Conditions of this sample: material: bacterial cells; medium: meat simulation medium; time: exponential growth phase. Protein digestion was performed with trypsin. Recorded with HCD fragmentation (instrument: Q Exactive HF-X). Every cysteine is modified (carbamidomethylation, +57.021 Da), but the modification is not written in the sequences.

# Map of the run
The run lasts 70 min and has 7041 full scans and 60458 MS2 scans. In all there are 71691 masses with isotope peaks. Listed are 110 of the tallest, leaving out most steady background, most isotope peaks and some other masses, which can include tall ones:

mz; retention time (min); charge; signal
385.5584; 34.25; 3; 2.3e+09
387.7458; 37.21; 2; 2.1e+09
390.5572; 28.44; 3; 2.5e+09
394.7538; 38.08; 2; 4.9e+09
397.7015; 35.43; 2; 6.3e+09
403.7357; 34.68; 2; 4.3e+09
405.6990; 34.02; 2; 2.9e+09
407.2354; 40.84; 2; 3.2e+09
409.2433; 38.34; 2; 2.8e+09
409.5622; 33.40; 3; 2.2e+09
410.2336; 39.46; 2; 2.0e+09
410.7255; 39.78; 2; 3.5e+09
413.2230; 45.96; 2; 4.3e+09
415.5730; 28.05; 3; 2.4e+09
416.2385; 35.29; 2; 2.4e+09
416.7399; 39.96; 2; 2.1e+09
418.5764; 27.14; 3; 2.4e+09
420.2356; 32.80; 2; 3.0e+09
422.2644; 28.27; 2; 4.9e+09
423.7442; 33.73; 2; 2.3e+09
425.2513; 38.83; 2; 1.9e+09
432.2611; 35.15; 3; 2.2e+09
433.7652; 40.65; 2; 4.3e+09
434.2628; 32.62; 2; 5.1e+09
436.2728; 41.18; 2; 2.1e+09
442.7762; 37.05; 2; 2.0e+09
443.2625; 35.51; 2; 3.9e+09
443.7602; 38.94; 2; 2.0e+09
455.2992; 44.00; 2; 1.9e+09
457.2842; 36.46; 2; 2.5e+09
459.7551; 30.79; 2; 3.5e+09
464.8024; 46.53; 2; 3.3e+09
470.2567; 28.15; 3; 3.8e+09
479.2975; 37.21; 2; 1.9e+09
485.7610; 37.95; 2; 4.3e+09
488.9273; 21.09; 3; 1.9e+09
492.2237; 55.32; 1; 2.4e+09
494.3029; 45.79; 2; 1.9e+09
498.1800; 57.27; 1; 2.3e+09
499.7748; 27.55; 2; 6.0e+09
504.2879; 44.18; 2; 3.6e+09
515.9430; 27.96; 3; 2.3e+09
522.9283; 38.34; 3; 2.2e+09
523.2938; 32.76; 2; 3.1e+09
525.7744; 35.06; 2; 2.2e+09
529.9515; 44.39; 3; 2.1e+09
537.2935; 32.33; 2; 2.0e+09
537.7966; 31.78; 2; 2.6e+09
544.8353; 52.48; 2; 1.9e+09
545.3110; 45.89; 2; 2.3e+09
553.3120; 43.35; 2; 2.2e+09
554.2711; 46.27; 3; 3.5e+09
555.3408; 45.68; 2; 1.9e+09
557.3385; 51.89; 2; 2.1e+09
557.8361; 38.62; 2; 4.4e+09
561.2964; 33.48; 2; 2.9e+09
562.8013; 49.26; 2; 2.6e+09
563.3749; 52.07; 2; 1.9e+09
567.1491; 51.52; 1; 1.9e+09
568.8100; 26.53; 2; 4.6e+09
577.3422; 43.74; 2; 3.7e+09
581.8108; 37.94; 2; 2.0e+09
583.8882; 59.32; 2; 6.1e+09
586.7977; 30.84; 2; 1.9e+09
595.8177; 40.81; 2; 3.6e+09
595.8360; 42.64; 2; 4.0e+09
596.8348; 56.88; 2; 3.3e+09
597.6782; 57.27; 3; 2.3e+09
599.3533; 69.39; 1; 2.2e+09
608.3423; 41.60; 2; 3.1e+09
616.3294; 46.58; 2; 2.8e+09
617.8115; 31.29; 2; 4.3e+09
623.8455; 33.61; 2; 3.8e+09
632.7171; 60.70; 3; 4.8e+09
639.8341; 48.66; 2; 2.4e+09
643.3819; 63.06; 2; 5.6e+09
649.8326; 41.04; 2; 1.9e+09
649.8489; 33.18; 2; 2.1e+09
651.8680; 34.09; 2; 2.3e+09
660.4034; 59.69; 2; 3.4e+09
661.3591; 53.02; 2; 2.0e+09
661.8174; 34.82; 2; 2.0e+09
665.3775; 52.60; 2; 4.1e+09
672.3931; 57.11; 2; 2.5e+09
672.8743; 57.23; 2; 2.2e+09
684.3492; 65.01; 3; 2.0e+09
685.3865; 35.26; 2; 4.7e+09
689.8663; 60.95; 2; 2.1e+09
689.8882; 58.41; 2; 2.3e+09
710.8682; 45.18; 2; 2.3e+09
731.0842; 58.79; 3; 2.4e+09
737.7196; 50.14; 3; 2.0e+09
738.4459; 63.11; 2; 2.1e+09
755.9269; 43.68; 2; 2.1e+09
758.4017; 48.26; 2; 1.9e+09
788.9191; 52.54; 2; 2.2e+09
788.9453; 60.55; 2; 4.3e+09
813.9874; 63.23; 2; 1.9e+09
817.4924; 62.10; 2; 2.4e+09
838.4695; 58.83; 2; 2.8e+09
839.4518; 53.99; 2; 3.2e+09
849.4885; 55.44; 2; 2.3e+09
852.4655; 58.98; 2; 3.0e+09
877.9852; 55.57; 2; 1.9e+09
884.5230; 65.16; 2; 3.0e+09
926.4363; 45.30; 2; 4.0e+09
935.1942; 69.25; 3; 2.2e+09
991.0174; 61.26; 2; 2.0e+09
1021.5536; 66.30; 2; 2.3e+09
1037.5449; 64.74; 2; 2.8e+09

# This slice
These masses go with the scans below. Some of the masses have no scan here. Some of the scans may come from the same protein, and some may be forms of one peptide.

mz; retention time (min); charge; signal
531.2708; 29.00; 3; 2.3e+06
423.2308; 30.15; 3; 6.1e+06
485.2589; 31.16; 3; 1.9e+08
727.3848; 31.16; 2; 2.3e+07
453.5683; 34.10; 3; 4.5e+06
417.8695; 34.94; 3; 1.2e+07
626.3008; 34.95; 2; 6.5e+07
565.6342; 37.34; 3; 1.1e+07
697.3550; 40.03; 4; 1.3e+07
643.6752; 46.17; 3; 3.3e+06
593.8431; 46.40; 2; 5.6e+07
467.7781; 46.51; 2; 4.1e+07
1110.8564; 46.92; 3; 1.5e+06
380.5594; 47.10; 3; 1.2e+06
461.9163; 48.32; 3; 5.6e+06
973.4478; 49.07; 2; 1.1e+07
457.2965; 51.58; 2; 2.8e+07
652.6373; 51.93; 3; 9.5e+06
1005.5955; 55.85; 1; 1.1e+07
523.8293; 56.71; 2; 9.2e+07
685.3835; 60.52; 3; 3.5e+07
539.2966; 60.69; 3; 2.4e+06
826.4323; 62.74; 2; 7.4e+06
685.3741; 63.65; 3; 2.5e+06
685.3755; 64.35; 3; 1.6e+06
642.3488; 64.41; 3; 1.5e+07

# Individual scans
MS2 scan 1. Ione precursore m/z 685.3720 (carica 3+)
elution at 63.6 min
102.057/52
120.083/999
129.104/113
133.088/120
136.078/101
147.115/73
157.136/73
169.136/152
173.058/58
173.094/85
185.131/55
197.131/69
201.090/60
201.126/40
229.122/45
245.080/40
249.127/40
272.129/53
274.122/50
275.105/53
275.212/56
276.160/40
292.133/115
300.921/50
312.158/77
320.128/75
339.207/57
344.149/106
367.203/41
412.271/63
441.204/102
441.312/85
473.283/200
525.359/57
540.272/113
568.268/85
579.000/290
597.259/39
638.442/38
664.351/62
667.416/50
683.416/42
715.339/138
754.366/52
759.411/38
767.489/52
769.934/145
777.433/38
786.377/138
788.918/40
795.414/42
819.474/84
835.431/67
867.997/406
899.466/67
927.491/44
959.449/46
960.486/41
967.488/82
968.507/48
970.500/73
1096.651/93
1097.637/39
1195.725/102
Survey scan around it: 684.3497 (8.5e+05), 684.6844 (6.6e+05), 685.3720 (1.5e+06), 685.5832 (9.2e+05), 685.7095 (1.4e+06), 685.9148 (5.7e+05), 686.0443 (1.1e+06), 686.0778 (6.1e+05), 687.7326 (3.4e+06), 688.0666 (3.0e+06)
Peak assignments: y1 +K (147.115) | y2 +K (275.212) | y3 +H (412.271) | y4 +L (525.359) | y5 +I (638.442) | y6 +E (767.489) | y9 +DLT (1096.651) | y10 +V (1195.725) | y13++ +DEV (769.934) | y14++ +V (819.474) | y15++ +P (867.997) | y15+++ (579.000) | b2 +N(deam)G (173.058) | b3 +F (320.128) | y1-H2O (129.104) | a3 (292.133) | PVD internal (312.158) | VDE internal (344.149) | PVDE internal (441.204) | PVDEV internal (540.272) | immonium E (102.057) | immonium F (120.083)
Rank 1: N(deam)GFPVDEVVDLTEILHKK
Confidence in the match: 98%
Source protein: DNA-binding protein (BTBSAS_30092, A0A291KE66)

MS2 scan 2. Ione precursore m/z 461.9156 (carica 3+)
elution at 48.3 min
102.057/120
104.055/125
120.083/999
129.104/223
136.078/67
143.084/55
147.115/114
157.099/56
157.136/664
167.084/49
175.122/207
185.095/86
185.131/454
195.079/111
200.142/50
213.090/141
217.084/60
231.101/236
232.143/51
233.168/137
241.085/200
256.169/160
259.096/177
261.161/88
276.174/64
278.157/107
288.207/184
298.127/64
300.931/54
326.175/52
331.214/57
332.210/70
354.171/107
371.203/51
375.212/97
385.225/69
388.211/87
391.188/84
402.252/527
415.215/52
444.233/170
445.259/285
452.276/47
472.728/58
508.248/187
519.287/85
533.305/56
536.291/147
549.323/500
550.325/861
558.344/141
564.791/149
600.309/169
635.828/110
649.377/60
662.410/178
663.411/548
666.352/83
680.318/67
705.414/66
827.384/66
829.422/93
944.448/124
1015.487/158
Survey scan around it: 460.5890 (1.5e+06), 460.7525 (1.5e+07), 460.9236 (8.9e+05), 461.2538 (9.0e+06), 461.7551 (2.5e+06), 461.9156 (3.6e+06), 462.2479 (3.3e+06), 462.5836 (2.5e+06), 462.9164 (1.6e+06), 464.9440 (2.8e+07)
Peak assignments: y3 +KDE (391.188) | y4 +K (519.287) | y5 +F (666.352) | y6 +Y (829.422) | y6++ (415.215) | y7 +D (944.448) | y7++ (472.728) | y8 +A (1015.487) | y8++ (508.248) | y9++ +L (564.791) | y10++ +A (600.309) | y11++ +A (635.828) | b2 +LA (185.131) | b3 +A (256.169) | a2 (157.136) | immonium E (102.057) | immonium F (120.083) | immonium Y (136.078)
Rank 1: LAALADYFKKDE
Confidence in the match: 99%
Source protein: DNA-binding protein (BTBSAS_30092, A0A291KE66)
Looks chimeric with: MKDSAFFINVGR, 3+, precursor 462.25. Ions: y1 (175.122) | y2 (232.143) | y3 (331.214) | y4 (445.259) | y5 (558.344) | b6 (680.318) | y6 (705.414) | b7 (827.384)

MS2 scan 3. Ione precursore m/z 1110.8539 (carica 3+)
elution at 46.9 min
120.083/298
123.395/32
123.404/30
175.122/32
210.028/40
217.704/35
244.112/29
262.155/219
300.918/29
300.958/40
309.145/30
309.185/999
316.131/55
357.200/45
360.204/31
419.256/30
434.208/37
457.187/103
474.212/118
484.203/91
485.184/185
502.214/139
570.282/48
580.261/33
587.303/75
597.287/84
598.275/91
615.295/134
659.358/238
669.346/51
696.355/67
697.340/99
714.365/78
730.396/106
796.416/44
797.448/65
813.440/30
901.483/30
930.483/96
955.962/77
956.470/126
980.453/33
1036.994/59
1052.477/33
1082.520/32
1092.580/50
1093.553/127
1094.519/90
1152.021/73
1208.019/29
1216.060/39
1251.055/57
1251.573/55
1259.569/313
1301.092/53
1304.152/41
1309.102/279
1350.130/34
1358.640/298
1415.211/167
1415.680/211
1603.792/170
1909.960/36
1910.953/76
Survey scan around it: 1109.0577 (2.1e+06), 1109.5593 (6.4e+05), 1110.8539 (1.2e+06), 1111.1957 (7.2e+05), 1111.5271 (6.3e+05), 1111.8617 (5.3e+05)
Peak assignments: y1 +R (175.122) | y2 +S (262.155) | y4 +GD (434.208) | y6 +PK (659.358) | y7 +A (730.396) | y9 +AE (930.483) | y18++ (980.453) | y19++ +L (1036.994) | y21++ +DD (1152.021) | y22++ +Q (1216.060) | y23++ +S (1259.569) | y24++ +V (1309.102) | y25++ +V (1358.640) | b4 (316.131) | b5 +W (502.214) | b6 +I (615.295) | b7 +V (714.365) | b8 +V (813.440) | y23-NH3++ (1251.055) | y25-NH3++ (1350.130) | b5-H2O (484.203) | b5-NH3 (485.184) | b6-H2O (597.287) | b6-NH3 (598.275) | b7-H2O (696.355) | b7-NH3 (697.340) | b8-NH3 (796.416) | a6 (587.303) | GW internal (244.112) | GWI internal (357.200)
Rank 1: SGNGWIVVSQDDLNAQEQQSEDAEAPKGDSR
Confidence in the match: 90%
Source protein: DNA-binding protein (BTBSAS_30092, A0A291KE66)

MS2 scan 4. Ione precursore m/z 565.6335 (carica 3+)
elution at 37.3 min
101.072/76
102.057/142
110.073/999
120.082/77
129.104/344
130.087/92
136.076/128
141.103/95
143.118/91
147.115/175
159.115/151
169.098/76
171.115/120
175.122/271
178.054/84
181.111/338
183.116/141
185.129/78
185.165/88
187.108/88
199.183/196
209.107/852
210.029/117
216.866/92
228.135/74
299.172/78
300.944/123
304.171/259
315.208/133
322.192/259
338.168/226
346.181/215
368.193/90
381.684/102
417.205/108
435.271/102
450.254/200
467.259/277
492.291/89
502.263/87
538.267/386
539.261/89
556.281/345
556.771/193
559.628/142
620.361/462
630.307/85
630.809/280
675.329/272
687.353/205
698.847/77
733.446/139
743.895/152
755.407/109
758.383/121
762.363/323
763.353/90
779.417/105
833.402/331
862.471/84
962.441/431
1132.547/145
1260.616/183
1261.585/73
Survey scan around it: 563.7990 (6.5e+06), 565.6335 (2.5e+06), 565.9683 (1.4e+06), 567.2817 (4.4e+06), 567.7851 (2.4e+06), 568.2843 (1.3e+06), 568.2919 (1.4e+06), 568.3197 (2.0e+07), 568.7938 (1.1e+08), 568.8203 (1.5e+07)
Peak assignments: y1 +R (175.122) | y2 +E (304.171) | y4 +AY (538.267) | y5 +H (675.329) | y5++ (338.168) | y6 +S (762.363) | y6++ (381.684) | y7 +A (833.402) | y7++ (417.205) | y8 +E (962.441) | y10 +GI (1132.547) | y12 +GA (1260.616) | y12++ (630.809) | y13++ +I (687.353) | y14++ +L (743.895) | y15++ +A (779.417) | b2 +HA (209.107) | b3 +L (322.192) | b4 +I (435.271) | b5 +G (492.291) | b7 +AG (620.361) | b8 +I (733.446) | b10++ +EA (467.259) | a2 (181.111) | parent-H2O+++ (559.628) | IG-CO internal (143.118) | IG internal (171.115) | AL internal (185.129) | immonium E (102.057) | immonium H (110.073) | immonium Y (136.076)
Rank 1: HALIGAGIEASHAYER
Confidence in the match: 99%
Source protein: Peptidase M42 (CNY62_03015, A0A1D2L5S7)

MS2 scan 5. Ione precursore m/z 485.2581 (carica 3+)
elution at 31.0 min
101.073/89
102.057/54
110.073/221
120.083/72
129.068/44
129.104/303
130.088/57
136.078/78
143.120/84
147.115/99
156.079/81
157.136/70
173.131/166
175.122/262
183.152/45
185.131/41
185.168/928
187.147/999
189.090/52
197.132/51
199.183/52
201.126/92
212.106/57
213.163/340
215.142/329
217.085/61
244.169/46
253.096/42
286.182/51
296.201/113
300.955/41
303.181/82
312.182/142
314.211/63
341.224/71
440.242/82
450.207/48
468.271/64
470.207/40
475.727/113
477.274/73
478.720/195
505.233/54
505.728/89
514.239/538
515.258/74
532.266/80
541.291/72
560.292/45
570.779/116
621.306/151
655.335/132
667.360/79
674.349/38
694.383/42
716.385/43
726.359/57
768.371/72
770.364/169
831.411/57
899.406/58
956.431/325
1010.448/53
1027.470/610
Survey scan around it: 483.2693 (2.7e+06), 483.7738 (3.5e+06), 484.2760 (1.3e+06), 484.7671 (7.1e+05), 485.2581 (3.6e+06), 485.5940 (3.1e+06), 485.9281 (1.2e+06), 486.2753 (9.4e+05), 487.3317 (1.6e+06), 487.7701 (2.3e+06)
Peak assignments: y1 +R (175.122) | y2 +H (312.182) | y3 +Q (440.242) | y4 +T (541.291) | y5 +N (655.335) | y6 +D (770.364) | y7 +E (899.406) | y7++ (450.207) | y8 +G (956.431) | y8++ (478.720) | y9 +A (1027.470) | y9++ (514.239) | y10++ +I (570.779) | y11++ +T (621.306) | b2 +IV (213.163) | b3 +T (314.211) | y8-NH3++ (470.207) | y9-NH3 (1010.448) | y9-H2O++ (505.233) | y9-NH3++ (505.728) | b3-H2O (296.201) | a2 (185.168) | AG internal (129.068) | IA-CO internal (157.136) | VT-CO internal (173.131) | IA internal (185.131) | TI-CO internal (187.147) | TI-H2O internal (197.132) | VT internal (201.126) | TI internal (215.142) | TIA internal (286.182) | immonium Q (101.073) | immonium E (102.057) | immonium H (110.073)
Rank 1: IVTIAGEDNTQHR
Confidence in the match: 99%
Source protein: Peptidase M42 (CNY62_03015, A0A1D2L5S7)

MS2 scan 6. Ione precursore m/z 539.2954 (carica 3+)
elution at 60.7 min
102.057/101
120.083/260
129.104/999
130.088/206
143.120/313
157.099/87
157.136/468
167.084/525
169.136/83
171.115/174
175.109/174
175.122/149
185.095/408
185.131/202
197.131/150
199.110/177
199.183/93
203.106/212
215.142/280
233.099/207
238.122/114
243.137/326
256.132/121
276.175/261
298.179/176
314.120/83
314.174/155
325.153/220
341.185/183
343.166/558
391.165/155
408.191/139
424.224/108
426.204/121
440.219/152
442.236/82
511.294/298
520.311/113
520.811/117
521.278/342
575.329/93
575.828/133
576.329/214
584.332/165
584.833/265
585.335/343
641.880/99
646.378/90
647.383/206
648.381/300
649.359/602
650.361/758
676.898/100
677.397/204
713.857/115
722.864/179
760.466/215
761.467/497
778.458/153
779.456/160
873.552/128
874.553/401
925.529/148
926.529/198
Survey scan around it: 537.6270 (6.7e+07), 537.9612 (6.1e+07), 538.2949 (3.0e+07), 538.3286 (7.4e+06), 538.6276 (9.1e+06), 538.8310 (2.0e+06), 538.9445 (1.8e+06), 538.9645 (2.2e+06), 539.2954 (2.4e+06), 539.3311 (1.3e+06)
Peak assignments: b6 (650.361) | y1-NH3 (130.088) | b4-H2O (391.165) | immonium F (120.083)
Rank 1: ASSYKIFEDSLNLK with an M+1 precursor
Confidence in the match: 35%
Source protein: Helicase-related protein (RAK27_18265, A0AAW9KEM8, Carnobacterium maltaromaticum), if the peptide is right

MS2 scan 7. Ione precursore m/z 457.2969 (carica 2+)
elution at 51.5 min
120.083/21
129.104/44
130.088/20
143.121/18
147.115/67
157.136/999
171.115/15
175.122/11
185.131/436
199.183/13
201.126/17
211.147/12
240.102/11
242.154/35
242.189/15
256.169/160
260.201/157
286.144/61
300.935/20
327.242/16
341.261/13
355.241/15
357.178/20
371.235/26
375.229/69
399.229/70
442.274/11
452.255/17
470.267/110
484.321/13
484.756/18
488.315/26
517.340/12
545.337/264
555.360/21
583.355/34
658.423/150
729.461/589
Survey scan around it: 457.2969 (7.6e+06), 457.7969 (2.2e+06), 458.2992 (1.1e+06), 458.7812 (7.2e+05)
Peak assignments: y1 +K (147.115) | y2 +I (260.201) | y3 +D (375.229) | y4 +L (488.315) | y5 +G (545.337) | y6 +I (658.423) | y7 +A (729.461) | b2 +AI (185.131) | b3 +A (256.169) | y1-H2O (129.104) | y1-NH3 (130.088) | y2-H2O (242.189) | a2 (157.136) | IG-CO internal (143.121) | IG internal (171.115) | AIG internal (242.154) | GLD internal (286.144) | IAIG internal (355.241) | IGLD internal (399.229)
Rank 1: AIAIGLDIK
Confidence in the match: 99%
Source protein: tRNA threonylcarbamoyladenosine biosynthesis protein TsaE (tsaE, A0A1D2K4Q0)

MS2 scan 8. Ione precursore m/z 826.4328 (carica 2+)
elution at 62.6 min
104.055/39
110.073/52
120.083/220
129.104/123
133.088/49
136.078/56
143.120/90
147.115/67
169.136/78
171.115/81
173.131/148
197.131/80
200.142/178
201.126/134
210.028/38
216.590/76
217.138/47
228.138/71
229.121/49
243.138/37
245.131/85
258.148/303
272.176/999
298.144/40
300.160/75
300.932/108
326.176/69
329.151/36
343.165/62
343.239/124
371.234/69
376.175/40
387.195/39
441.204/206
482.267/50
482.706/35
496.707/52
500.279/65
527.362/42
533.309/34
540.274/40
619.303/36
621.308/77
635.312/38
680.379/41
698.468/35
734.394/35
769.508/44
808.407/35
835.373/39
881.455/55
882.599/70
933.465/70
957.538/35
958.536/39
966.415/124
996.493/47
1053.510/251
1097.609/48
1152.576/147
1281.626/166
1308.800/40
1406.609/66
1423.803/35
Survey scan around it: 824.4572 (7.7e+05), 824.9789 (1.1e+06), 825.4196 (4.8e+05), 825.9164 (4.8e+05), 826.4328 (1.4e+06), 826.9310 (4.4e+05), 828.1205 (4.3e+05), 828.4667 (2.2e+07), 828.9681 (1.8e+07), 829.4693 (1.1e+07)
Peak assignments: y2 +PR (272.176) | y5 +SFD (621.308) | y6 +I (734.394) | y8 +DF (996.493) | y9 +G (1053.510) | y10 +V (1152.576) | y11 +E (1281.626) | b2 +SL (201.126) | b3 +G (258.148) | b4 +I (371.234) | b5 +E (500.279) | b5-H2O (482.267) | a2 (173.131) | a4 (343.239) | LG-CO internal (143.120) | LG internal (171.115) | EV internal (229.121) | IE internal (243.138) | GIE internal (300.160) | immonium F (120.083)
Rank 1: SLGIEVGDFISFDPR
Confidence in the match: 99%
Source protein: Peptidase M42 (CNY62_03015, A0A1D2L5S7)

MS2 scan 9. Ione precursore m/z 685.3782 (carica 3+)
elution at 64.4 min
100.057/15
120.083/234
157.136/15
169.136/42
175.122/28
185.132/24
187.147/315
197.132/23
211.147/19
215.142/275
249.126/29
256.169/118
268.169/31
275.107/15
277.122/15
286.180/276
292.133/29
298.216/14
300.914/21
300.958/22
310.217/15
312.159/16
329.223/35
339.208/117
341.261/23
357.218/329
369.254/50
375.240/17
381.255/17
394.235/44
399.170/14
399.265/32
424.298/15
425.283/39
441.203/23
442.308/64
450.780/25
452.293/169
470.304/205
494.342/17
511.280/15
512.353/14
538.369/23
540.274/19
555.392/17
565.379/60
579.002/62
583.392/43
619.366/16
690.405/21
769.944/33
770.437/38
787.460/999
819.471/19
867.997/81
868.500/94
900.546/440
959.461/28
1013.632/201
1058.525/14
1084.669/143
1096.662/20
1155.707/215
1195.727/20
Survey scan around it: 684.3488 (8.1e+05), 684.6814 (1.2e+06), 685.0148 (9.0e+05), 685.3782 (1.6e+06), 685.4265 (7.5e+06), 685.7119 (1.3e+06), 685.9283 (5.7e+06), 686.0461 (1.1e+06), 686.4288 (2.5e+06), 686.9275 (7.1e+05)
The same neutral mass and time as scan 1, whose y9, y10, y13++, y14++, y15++ and y15+++ recur. So it is probably the same peptide, though this scan can't settle it alone.
Peak assignments: -
Rank 1: no confident match

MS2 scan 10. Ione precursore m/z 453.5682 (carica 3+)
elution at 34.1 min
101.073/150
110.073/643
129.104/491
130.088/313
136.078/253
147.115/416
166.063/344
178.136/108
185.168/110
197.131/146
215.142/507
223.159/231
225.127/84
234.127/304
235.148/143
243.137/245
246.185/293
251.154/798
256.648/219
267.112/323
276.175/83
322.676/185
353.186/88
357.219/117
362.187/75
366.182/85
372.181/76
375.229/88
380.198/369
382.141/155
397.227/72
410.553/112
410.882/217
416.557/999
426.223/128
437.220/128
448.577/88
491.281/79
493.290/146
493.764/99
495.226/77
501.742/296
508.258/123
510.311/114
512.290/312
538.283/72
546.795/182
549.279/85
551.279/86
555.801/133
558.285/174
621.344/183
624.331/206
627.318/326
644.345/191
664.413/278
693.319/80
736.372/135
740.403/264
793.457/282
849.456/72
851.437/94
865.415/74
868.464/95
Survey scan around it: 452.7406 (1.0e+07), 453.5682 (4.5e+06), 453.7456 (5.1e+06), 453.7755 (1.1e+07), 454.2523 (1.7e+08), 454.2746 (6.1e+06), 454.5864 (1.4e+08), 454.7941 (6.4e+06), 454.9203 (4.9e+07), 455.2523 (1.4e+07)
Peak assignments: y1 +K (147.115) | y3 +VE (375.229) | b2 +LE (243.137) | y1-H2O (129.104) | y1-NH3 (130.088) | y3-H2O (357.219) | b2-H2O (225.127) | a2 (215.142) | immonium Y (136.078)
Rank 1: LENGYPFYVEK
Confidence in the match: 65%
Other possibilities: LENGYPFYEVK 5%
The peaks leave doubt about the order of one residue pair.
Source protein: Helicase-related protein (RAK27_18265, A0AAW9KEM8, Carnobacterium maltaromaticum), if the peptide is right
Looks chimeric with: LHELQLDHEVK, 3+, precursor 454.26. Ions: y2 (246.185) | b2 (251.154) | b3 (380.198) | y4 (512.290) | b5 (621.344) | y5 (627.318) | y6 (740.403) | b7 (849.456) | y7 (868.464)

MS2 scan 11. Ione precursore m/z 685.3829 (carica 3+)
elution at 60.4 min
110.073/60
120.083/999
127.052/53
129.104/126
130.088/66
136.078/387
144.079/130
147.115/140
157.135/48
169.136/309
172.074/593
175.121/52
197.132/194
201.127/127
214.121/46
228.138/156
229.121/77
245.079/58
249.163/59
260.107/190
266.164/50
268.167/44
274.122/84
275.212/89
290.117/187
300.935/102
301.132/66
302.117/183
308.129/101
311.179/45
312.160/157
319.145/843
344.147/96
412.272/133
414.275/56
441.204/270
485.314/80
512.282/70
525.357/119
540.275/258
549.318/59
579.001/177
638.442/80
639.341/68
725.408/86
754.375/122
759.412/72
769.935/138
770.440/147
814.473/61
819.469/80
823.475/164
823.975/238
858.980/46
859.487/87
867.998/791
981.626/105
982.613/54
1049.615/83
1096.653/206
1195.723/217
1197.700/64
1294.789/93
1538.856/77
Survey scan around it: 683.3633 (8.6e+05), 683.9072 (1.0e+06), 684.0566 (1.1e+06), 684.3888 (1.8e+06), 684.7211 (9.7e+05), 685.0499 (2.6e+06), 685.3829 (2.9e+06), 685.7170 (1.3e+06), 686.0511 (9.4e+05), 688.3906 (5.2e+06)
Peak assignments: y1 +K (147.115) | y2 +K (275.212) | y3 +H (412.272) | y4 +L (525.357) | y5 +I (638.442) | y8 +LTE (981.626) | y9 +D (1096.653) | y10 +V (1195.723) | y11 +V (1294.789) | y13 +DE (1538.856) | y13++ (769.935) | y14++ +V (819.469) | y15++ +P (867.998) | y15+++ (579.001) | b2 +NG (172.074) | b3 +F (319.145) | y1-H2O (129.104) | y1-NH3 (130.088) | y15-NH3++ (859.487) | b3-H2O (301.132) | b3-NH3 (302.117) | a2 (144.079) | PV-CO internal (169.136) | PV internal (197.132) | EV-CO internal (201.127) | EV internal (229.121) | DE internal (245.079) | HK internal (266.164) | PVD internal (312.160) | PVDE internal (441.204) | PVDEV internal (540.275) | PVDEVV internal (639.341) | immonium H (110.073) | immonium F (120.083) | y13++ M+1 (770.440)
Rank 1: NGFPVDEVVDLTEILHKK with an M+1 precursor
Confidence in the match: 99%
Source protein: DNA-binding protein (BTBSAS_30092, A0A291KE66)

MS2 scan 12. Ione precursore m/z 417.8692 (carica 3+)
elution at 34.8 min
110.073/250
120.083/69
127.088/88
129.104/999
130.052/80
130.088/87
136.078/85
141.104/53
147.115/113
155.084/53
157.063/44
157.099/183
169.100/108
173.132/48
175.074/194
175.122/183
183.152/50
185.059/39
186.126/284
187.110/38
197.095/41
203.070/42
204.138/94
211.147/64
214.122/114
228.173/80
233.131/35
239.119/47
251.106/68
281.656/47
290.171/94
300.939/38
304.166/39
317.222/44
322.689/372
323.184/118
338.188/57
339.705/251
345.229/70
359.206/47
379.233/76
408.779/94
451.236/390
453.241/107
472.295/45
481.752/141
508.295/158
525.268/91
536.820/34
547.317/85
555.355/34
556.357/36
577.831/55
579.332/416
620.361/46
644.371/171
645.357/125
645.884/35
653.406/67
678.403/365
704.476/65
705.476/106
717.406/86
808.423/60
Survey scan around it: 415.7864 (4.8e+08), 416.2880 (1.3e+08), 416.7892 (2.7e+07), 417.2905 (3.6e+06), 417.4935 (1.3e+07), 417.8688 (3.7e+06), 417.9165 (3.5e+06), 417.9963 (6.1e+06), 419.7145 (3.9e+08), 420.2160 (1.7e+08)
Peak assignments: y1 +R (175.122) | y3 +GL (345.229) | y4 +Y (508.295) | y5 +H (645.357) | y5++ (323.184) | y6 +Y (808.423) | y7++ +P (453.241) | y8++ +G (481.752) | y9++ +S (525.268) | b2 +DS (203.070) | b2-H2O (185.059) | a2 (175.074) | immonium H (110.073) | immonium Y (136.078)
Rank 1: DSSGPYHYGLR
Confidence in the match: 99%
Source protein: Peptidase M42 (CNY62_03015, A0A1D2L5S7)

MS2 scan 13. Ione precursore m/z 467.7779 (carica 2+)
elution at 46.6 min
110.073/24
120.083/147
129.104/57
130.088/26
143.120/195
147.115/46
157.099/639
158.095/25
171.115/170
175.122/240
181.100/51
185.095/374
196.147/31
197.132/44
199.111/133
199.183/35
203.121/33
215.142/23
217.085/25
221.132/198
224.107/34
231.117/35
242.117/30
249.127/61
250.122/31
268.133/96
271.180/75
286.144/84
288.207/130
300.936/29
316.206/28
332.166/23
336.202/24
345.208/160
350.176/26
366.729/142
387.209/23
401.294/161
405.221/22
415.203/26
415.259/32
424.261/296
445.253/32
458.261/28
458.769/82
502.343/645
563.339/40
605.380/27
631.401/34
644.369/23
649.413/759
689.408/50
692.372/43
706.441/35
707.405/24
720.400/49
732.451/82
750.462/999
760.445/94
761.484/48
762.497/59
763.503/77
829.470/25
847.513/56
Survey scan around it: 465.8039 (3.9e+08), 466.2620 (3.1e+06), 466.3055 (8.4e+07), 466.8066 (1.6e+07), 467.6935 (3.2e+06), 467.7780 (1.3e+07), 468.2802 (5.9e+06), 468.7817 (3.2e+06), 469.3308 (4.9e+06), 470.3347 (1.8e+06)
Peak assignments: y1 +R (175.122) | y2 +I (288.207) | y3 +I (401.294) | y4 +T (502.343) | y5 +F (649.413) | y6 +T (750.462) | y7 +P (847.513) | y7++ (424.261) | b2 +SP (185.095) | b3 +T (286.144) | y1-NH3 (158.095) | y2-NH3 (271.180) | y5-H2O (631.401) | y5-H2O++ (316.206) | y6-H2O (732.451) | y6-H2O++ (366.729) | y7-H2O++ (415.259) | b3-H2O (268.133) | b4-H2O (415.203) | a2 (157.099) | parent-H2O++ (458.769) | PT-CO internal (171.115) | PT-H2O internal (181.100) | TI-H2O internal (197.132) | PT internal (199.111) | TI internal (215.142) | TF-CO internal (221.132) | TF-H2O internal (231.117) | TF internal (249.127) | TFT-H2O internal (332.166) | TFT internal (350.176) | immonium F (120.083)
Rank 1: SPTFTIIR
Confidence in the match: 99%
Source protein: tRNA threonylcarbamoyladenosine biosynthesis protein TsaE (tsaE, A0A1D2K4Q0)

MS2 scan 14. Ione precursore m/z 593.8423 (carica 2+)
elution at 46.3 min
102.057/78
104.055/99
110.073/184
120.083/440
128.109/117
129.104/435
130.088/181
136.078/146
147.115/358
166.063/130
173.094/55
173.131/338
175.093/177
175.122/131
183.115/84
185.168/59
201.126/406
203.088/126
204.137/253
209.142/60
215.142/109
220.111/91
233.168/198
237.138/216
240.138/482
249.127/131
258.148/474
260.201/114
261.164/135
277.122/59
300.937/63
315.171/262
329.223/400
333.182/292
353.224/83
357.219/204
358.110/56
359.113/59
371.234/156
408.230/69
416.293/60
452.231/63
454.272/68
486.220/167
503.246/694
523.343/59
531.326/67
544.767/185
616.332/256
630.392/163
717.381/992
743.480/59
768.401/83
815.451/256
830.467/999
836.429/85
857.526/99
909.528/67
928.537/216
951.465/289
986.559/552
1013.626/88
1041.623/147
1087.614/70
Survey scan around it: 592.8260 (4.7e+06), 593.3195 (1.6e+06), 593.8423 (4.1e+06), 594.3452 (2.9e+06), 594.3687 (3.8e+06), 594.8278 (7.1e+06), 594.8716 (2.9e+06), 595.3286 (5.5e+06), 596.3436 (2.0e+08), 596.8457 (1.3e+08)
Peak assignments: y1 +R (175.122) | y4 +PCA (503.246) | y5 +L (616.332) | y6 +T (717.381) | y7 +I (830.467) | y9 +GV (986.559) | y10 +T (1087.614) | b2 +VT (201.126) | b3 +G (258.148) | b4 +V (357.219) | y4-NH3 (486.220) | b2-H2O (183.115) | b3-H2O (240.138) | a2 (173.131) | a4 (329.223) | IT internal (215.142) | TGVI internal (371.234)
Rank 1: VTGVITLPCAR
Confidence in the match: 99%
Source protein: DNA-binding protein (BTBSAS_30092, A0A291KE66)
Looks chimeric with: MAENIVDVAVK, 2+, precursor 594.83. Ions: y1 (147.115) | b2 (203.088) | y4 (416.293) | y6 (630.392) | y7 (743.480) | y8 (857.526)

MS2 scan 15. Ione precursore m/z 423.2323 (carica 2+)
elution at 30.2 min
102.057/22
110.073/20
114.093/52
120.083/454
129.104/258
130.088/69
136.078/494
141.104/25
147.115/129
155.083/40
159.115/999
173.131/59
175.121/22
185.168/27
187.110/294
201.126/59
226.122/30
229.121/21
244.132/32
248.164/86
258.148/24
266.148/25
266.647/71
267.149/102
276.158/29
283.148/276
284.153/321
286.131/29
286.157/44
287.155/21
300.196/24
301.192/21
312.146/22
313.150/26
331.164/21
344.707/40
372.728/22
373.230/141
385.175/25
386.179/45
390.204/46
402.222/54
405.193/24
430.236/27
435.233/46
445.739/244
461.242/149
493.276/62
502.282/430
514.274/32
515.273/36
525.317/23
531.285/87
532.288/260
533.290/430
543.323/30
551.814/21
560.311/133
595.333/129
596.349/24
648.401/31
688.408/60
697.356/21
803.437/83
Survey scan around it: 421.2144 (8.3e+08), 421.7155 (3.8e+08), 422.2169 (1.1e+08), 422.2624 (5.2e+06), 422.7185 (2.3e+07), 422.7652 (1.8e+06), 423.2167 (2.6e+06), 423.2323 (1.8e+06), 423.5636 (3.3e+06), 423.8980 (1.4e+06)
Peak assignments: -
Rank 1: unidentified

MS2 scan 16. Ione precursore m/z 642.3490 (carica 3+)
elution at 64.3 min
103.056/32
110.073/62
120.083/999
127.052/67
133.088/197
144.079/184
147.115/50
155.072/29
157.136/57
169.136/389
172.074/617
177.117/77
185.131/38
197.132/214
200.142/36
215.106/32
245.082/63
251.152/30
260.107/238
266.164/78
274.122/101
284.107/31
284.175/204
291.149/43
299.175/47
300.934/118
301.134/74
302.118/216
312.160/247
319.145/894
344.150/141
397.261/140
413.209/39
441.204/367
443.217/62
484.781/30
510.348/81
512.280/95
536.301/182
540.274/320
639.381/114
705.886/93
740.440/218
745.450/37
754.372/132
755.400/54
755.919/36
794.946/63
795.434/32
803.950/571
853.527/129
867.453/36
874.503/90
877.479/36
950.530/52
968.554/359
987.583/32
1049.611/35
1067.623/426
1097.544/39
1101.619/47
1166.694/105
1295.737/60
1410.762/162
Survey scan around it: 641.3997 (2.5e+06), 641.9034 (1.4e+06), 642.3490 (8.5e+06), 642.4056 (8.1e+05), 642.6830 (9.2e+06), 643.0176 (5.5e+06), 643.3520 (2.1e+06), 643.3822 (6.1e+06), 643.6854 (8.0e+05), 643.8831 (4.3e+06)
Peak assignments: y1 +K (147.115) | y2 +H (284.175) | y3 +L (397.261) | y4 +I (510.348) | y6 +TE (740.440) | y7 +L (853.527) | y8 +D (968.554) | y8++ (484.781) | y9 +V (1067.623) | y10 +V (1166.694) | y11 +E (1295.737) | y12 +D (1410.762) | y12++ (705.886) | y14++ +PV (803.950) | y14+++ (536.301) | y15++ +F (877.479) | b2 +NG (172.074) | b3 +F (319.145) | y2-H2O (266.164) | y9-H2O (1049.611) | y14-H2O++ (794.946) | y14-NH3++ (795.434) | b3-H2O (301.134) | b3-NH3 (302.118) | a2 (144.079) | a3 (291.149) | PV-CO internal (169.136) | PV internal (197.132) | VD internal (215.106) | DE internal (245.082) | LH internal (251.152) | PVD internal (312.160) | VDE internal (344.150) | PVDE internal (441.204) | VDEV internal (443.217) | PVDEV internal (540.274) | immonium H (110.073) | immonium F (120.083)
Rank 1: NGFPVDEVVDLTEILHK
Confidence in the match: 99%
Source protein: DNA-binding protein (BTBSAS_30092, A0A291KE66)

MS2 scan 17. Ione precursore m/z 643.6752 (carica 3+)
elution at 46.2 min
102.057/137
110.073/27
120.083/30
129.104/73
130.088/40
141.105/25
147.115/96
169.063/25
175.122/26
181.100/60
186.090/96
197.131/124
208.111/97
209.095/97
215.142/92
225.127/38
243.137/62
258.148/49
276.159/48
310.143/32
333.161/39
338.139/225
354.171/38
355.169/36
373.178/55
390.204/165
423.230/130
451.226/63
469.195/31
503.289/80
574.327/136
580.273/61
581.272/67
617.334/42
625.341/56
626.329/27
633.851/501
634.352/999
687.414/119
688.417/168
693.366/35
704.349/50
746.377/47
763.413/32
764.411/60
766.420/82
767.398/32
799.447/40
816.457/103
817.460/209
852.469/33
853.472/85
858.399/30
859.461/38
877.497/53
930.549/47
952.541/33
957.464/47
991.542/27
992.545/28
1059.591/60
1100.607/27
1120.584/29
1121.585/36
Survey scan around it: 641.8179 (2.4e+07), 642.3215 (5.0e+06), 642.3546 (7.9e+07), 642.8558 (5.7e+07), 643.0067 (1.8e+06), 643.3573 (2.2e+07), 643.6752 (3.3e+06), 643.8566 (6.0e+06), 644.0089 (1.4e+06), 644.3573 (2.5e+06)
Peak assignments: y1 +K (147.115) | y7 (617.334) | y8 +E (746.377) | y9 +L (859.461) | b7 (858.399) | b8 +V (957.464) | y1-H2O (129.104) | y1-NH3 (130.088) | y3-NH3 (258.148) | immonium E (102.057)
Rank 1: RLQANDCVLLEGDLGAGK
Confidence in the match: 90%
Source protein: tRNA threonylcarbamoyladenosine biosynthesis protein TsaE (tsaE, A0A1D2K4Q0)
Looks chimeric with: QPEIELAINEK, 2+, precursor 642.36. Ions: y2 (276.159) | y3 (390.204) | y4 (503.289) | y5 (574.327) | y6 (687.414) | y7 (816.457)

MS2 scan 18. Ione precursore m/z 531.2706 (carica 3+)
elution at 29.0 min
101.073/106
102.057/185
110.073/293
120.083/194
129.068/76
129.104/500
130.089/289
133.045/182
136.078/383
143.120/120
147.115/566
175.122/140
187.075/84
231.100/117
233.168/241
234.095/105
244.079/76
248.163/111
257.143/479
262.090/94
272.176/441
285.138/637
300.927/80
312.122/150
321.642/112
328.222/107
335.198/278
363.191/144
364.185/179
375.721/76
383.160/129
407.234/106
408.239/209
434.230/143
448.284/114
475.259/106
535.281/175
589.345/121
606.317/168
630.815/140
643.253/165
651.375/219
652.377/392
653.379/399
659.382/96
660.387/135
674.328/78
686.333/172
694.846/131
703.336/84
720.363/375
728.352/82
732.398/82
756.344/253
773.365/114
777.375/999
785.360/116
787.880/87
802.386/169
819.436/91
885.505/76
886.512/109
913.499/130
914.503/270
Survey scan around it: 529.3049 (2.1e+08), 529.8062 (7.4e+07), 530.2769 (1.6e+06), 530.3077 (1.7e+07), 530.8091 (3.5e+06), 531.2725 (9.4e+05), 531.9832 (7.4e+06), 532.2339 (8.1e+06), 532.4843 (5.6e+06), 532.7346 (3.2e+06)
Peak assignments: y1 +K (147.115) | y3 +SE (363.191) | y4 +A (434.230) | y5 +T (535.281) | y6 +A (606.317) | y7 +N (720.363) | y8 +V (819.436) | b7 (773.365) | y1-H2O (129.104) | y1-NH3 (130.089) | y7-NH3 (703.336) | y9-H2O (914.503) | b6-NH3 (643.253) | b6-H2O++ (321.642) | b7-NH3 (756.344) | a1 (101.073) | immonium E (102.057) | immonium H (110.073) | immonium Y (136.078)
Rank 1: QYSHSGIVNATASEK
Confidence in the match: 99%
Source protein: Alpha/beta hydrolase (CNY62_03750, A0A1D2JTM7)

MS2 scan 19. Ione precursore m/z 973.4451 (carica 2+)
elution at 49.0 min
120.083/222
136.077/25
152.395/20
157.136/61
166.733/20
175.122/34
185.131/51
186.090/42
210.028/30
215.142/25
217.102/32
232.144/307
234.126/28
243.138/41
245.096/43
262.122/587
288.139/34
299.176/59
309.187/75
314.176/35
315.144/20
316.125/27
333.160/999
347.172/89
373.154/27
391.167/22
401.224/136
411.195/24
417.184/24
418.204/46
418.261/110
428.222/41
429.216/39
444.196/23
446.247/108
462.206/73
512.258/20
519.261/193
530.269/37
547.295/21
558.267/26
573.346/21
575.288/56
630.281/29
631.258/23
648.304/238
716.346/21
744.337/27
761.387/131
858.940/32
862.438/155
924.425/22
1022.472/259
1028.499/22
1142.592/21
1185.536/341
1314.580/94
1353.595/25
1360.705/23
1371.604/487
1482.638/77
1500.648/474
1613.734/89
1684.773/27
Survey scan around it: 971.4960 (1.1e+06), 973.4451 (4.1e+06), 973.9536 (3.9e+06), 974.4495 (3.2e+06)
Peak assignments: y1 +R (175.122) | y2 +G (232.144) | y3 +D (347.172) | y5 +TA (519.261) | y6 +E (648.304) | y7 +I (761.387) | y8 +T (862.438) | y9 +C (1022.472) | y10 +Y (1185.536) | y11 +E (1314.580) | y12 +G (1371.604) | y13 +E (1500.648) | y14 +I (1613.734) | y15 +A (1684.773) | b2 +FN (262.122) | b3 +A (333.160) | b4 +I (446.247) | b5 +E (575.288) | b8 +GEY (924.425) | y12-H2O (1353.595) | y13-H2O (1482.638) | b2-NH3 (245.096) | b4-NH3 (429.216) | b5-NH3 (558.267) | b7-NH3 (744.337) | a2 (234.126) | a5 (547.295) | AI-CO internal (157.136) | AI internal (185.131) | NA internal (186.090) | TI internal (215.142) | IE internal (243.138) | NAI internal (299.176) | AIE internal (314.176) | NAIE internal (428.222) | immonium F (120.083) | immonium Y (136.077)
Rank 1: FNAIEGEYCTIETADGR
Confidence in the match: 99%
Source protein: Peptidase M42 (CNY62_03015, A0A1D2L5S7)

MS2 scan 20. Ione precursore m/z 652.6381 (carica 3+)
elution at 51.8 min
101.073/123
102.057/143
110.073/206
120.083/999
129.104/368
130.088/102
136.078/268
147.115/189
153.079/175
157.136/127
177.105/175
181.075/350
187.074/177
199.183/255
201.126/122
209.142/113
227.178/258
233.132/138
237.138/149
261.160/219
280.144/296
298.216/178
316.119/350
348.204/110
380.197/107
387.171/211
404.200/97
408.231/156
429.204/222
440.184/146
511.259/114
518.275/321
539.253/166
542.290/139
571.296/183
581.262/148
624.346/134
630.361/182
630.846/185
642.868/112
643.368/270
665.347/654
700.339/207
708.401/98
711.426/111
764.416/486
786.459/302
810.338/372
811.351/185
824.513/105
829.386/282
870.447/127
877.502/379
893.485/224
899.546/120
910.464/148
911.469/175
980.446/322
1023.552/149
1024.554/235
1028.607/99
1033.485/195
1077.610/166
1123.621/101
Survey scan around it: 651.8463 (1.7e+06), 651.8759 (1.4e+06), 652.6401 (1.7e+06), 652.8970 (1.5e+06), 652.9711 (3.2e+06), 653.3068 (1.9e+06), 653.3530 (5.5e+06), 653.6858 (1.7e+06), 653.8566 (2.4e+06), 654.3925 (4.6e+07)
Peak assignments: y1 +K (147.115) | y2 +N (261.160) | y3 +F (408.231) | y4 +Y (571.296) | y5 +E (700.339) | y6 +E (829.386) | y8 +GF (1033.485) | b3 +LEH (380.197) | b7 (810.338) | b9 +LG (980.446) | y1-H2O (129.104) | y1-NH3 (130.088) | AED internal (316.119) | immonium E (102.057) | immonium H (110.073) | immonium F (120.083) | immonium Y (136.078)
Rank 1: LEHAEDDLGFEEYFNK
Confidence in the match: 99%
Source protein: tRNA threonylcarbamoyladenosine biosynthesis protein TsaE (tsaE, A0A1D2K4Q0)

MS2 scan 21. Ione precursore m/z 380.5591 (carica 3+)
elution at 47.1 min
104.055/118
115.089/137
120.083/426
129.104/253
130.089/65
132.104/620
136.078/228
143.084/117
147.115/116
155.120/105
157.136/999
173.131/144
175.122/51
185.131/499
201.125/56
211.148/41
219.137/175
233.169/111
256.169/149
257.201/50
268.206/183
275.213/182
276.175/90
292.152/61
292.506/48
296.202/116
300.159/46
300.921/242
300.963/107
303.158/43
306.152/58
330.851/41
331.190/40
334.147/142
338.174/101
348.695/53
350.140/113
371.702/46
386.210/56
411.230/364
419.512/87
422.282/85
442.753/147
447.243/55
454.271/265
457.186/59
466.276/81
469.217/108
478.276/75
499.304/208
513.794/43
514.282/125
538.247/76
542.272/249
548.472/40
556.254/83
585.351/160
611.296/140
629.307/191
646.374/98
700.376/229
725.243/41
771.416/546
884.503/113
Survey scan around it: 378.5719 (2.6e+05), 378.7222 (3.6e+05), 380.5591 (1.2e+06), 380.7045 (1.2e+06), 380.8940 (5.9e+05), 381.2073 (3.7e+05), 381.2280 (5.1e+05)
Against scan 2, this peptide measures about 244.07 Da lighter. The peaks in common include scan 2's b2 and b3. Moved by the same mass: scan 2's y3 to 147.115 (y1 here), y4 to 275.213 (y2 here), y5 to 422.282 (y3 here), y6 to 585.351 (y4 here), y7 to 700.376 (y5 here).
Peak assignments: y1 +K (147.115) | y2 +K (275.213) | y3 +F (422.282) | y4 +Y (585.351) | y5 +D (700.376) | y6 +A (771.416) | y6++ (386.210) | y7 +L (884.503) | y7++ (442.753) | y8++ +A (478.276) | y9++ +A (513.794) | b2 +LA (185.131) | b3 +A (256.169) | y1-H2O (129.104) | y1-NH3 (130.089) | y2-H2O (257.201) | a2 (157.136) | AA-CO internal (115.089) | AA internal (143.084) | FK internal (276.175) | LAD internal (300.159) | ADY internal (350.140) | immonium F (120.083) | immonium Y (136.078)
Rank 1: LAALADYFKK
Confidence in the match: 99%
Source protein: DNA-binding protein (BTBSAS_30092, A0A291KE66)

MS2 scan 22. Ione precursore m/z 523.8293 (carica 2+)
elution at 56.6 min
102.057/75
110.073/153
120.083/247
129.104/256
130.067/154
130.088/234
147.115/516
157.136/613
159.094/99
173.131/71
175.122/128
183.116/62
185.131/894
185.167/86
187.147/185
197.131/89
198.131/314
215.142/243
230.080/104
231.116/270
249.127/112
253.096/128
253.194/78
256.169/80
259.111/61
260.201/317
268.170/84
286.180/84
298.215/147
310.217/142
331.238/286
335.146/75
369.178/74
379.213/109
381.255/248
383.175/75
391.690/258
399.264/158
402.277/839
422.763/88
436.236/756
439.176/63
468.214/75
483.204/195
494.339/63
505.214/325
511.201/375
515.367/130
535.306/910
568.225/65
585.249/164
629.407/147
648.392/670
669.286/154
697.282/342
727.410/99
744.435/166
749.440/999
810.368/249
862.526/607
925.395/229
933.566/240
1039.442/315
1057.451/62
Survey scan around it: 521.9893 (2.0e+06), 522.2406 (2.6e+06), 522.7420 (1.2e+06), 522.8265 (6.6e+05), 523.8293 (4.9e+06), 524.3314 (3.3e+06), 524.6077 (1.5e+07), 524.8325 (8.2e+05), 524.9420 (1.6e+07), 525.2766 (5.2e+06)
Peak assignments: y1 +R (175.122) | y3 +GF (379.213) | y4 +G (436.236) | y5 +V (535.306) | y6 +L (648.392) | y7 +T (749.440) | y8 +L (862.526) | y9 +A (933.566) | b2 +LA (185.131) | b3 +L (298.215) | b4 +T (399.264) | y8-H2O++ (422.763) | b4-H2O (381.255) | b5-H2O (494.339) | a2 (157.136) | LT-CO internal (187.147) | LT-H2O internal (197.131) | LT internal (215.142) | ALT-H2O internal (268.170) | ALT internal (286.180) | immonium F (120.083)
Rank 1: LALTLVGGFR
Confidence in the match: 99%
Source protein: Peptidase M42 (CNY62_03015, A0A1D2L5S7)
Looks chimeric with: EFDHWLDNIAAIK, 3+, precursor 524.61. Ions: y1 (147.115) | y2 (260.201) | y3 (331.238) | y4 (402.277) | y6 (629.407) | y7 (744.435) | b8 (1057.451)

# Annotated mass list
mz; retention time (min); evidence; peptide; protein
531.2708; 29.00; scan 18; QYSHSGIVNATASEK; Alpha/beta hydrolase (A0A1D2JTM7)
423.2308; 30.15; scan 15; unknown; -
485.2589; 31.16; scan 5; IVTIAGEDNTQHR; Peptidase M42 (A0A1D2L5S7)
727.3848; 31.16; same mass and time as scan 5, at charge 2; IVTIAGEDNTQHR; Peptidase M42 (A0A1D2L5S7)
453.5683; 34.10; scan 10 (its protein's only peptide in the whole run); LENGYPFYVEK (uncertain); Helicase-related protein (A0AAW9KEM8), if the peptide is right (rests on one peptide)
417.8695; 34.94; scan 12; DSSGPYHYGLR; Peptidase M42 (A0A1D2L5S7)
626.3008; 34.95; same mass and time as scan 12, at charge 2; DSSGPYHYGLR; Peptidase M42 (A0A1D2L5S7)
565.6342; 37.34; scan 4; HALIGAGIEASHAYER; Peptidase M42 (A0A1D2L5S7)
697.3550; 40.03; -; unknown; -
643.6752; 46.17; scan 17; RLQANDCVLLEGDLGAGK; tsaE
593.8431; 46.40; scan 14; VTGVITLPCAR; DNA-binding protein (A0A291KE66)
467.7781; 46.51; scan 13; SPTFTIIR; tsaE
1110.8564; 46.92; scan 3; SGNGWIVVSQDDLNAQEQQSEDAEAPKGDSR; DNA-binding protein (A0A291KE66)
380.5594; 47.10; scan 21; LAALADYFKK; DNA-binding protein (A0A291KE66)
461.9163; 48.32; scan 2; LAALADYFKKDE; DNA-binding protein (A0A291KE66)
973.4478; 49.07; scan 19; FNAIEGEYCTIETADGR; Peptidase M42 (A0A1D2L5S7)
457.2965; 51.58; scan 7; AIAIGLDIK; tsaE
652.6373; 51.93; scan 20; LEHAEDDLGFEEYFNK; tsaE
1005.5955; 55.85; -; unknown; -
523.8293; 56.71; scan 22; LALTLVGGFR; Peptidase M42 (A0A1D2L5S7)
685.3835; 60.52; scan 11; NGFPVDEVVDLTEILHKK with an M+1 precursor; DNA-binding protein (A0A291KE66)
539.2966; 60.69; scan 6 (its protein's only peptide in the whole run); ASSYKIFEDSLNLK with an M+1 precursor (only a guess); Helicase-related protein (A0AAW9KEM8), if the peptide is right (rests on one peptide)
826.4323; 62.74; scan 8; SLGIEVGDFISFDPR; Peptidase M42 (A0A1D2L5S7)
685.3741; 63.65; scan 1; N(deam)GFPVDEVVDLTEILHKK; DNA-binding protein (A0A291KE66)
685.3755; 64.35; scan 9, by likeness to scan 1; N(deam)GFPVDEVVDLTEILHKK; DNA-binding protein (A0A291KE66)
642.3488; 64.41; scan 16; NGFPVDEVVDLTEILHK; DNA-binding protein (A0A291KE66)

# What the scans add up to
- Scans 1, 2, 3, 11, 14, 16 and 21: 6 peptides of DNA-binding protein (BTBSAS_30092, A0A291KE66). These scans cover residues 14-31, 60-70 and 137-179 of its 179 residues.
- Scans 4, 5, 8, 12, 19 and 22: 6 peptides of Peptidase M42 (CNY62_03015, A0A1D2L5S7). These scans cover residues 52-64, 86-112, 157-171, 261-271 and 309-324 of its 348 residues.
- Scans 7, 13, 17 and 20: 4 peptides of tRNA threonylcarbamoyladenosine biosynthesis protein TsaE (tsaE, A0A1D2K4Q0). These scans cover residues 22-39, 45-53, 58-65 and 81-96 of its 151 residues.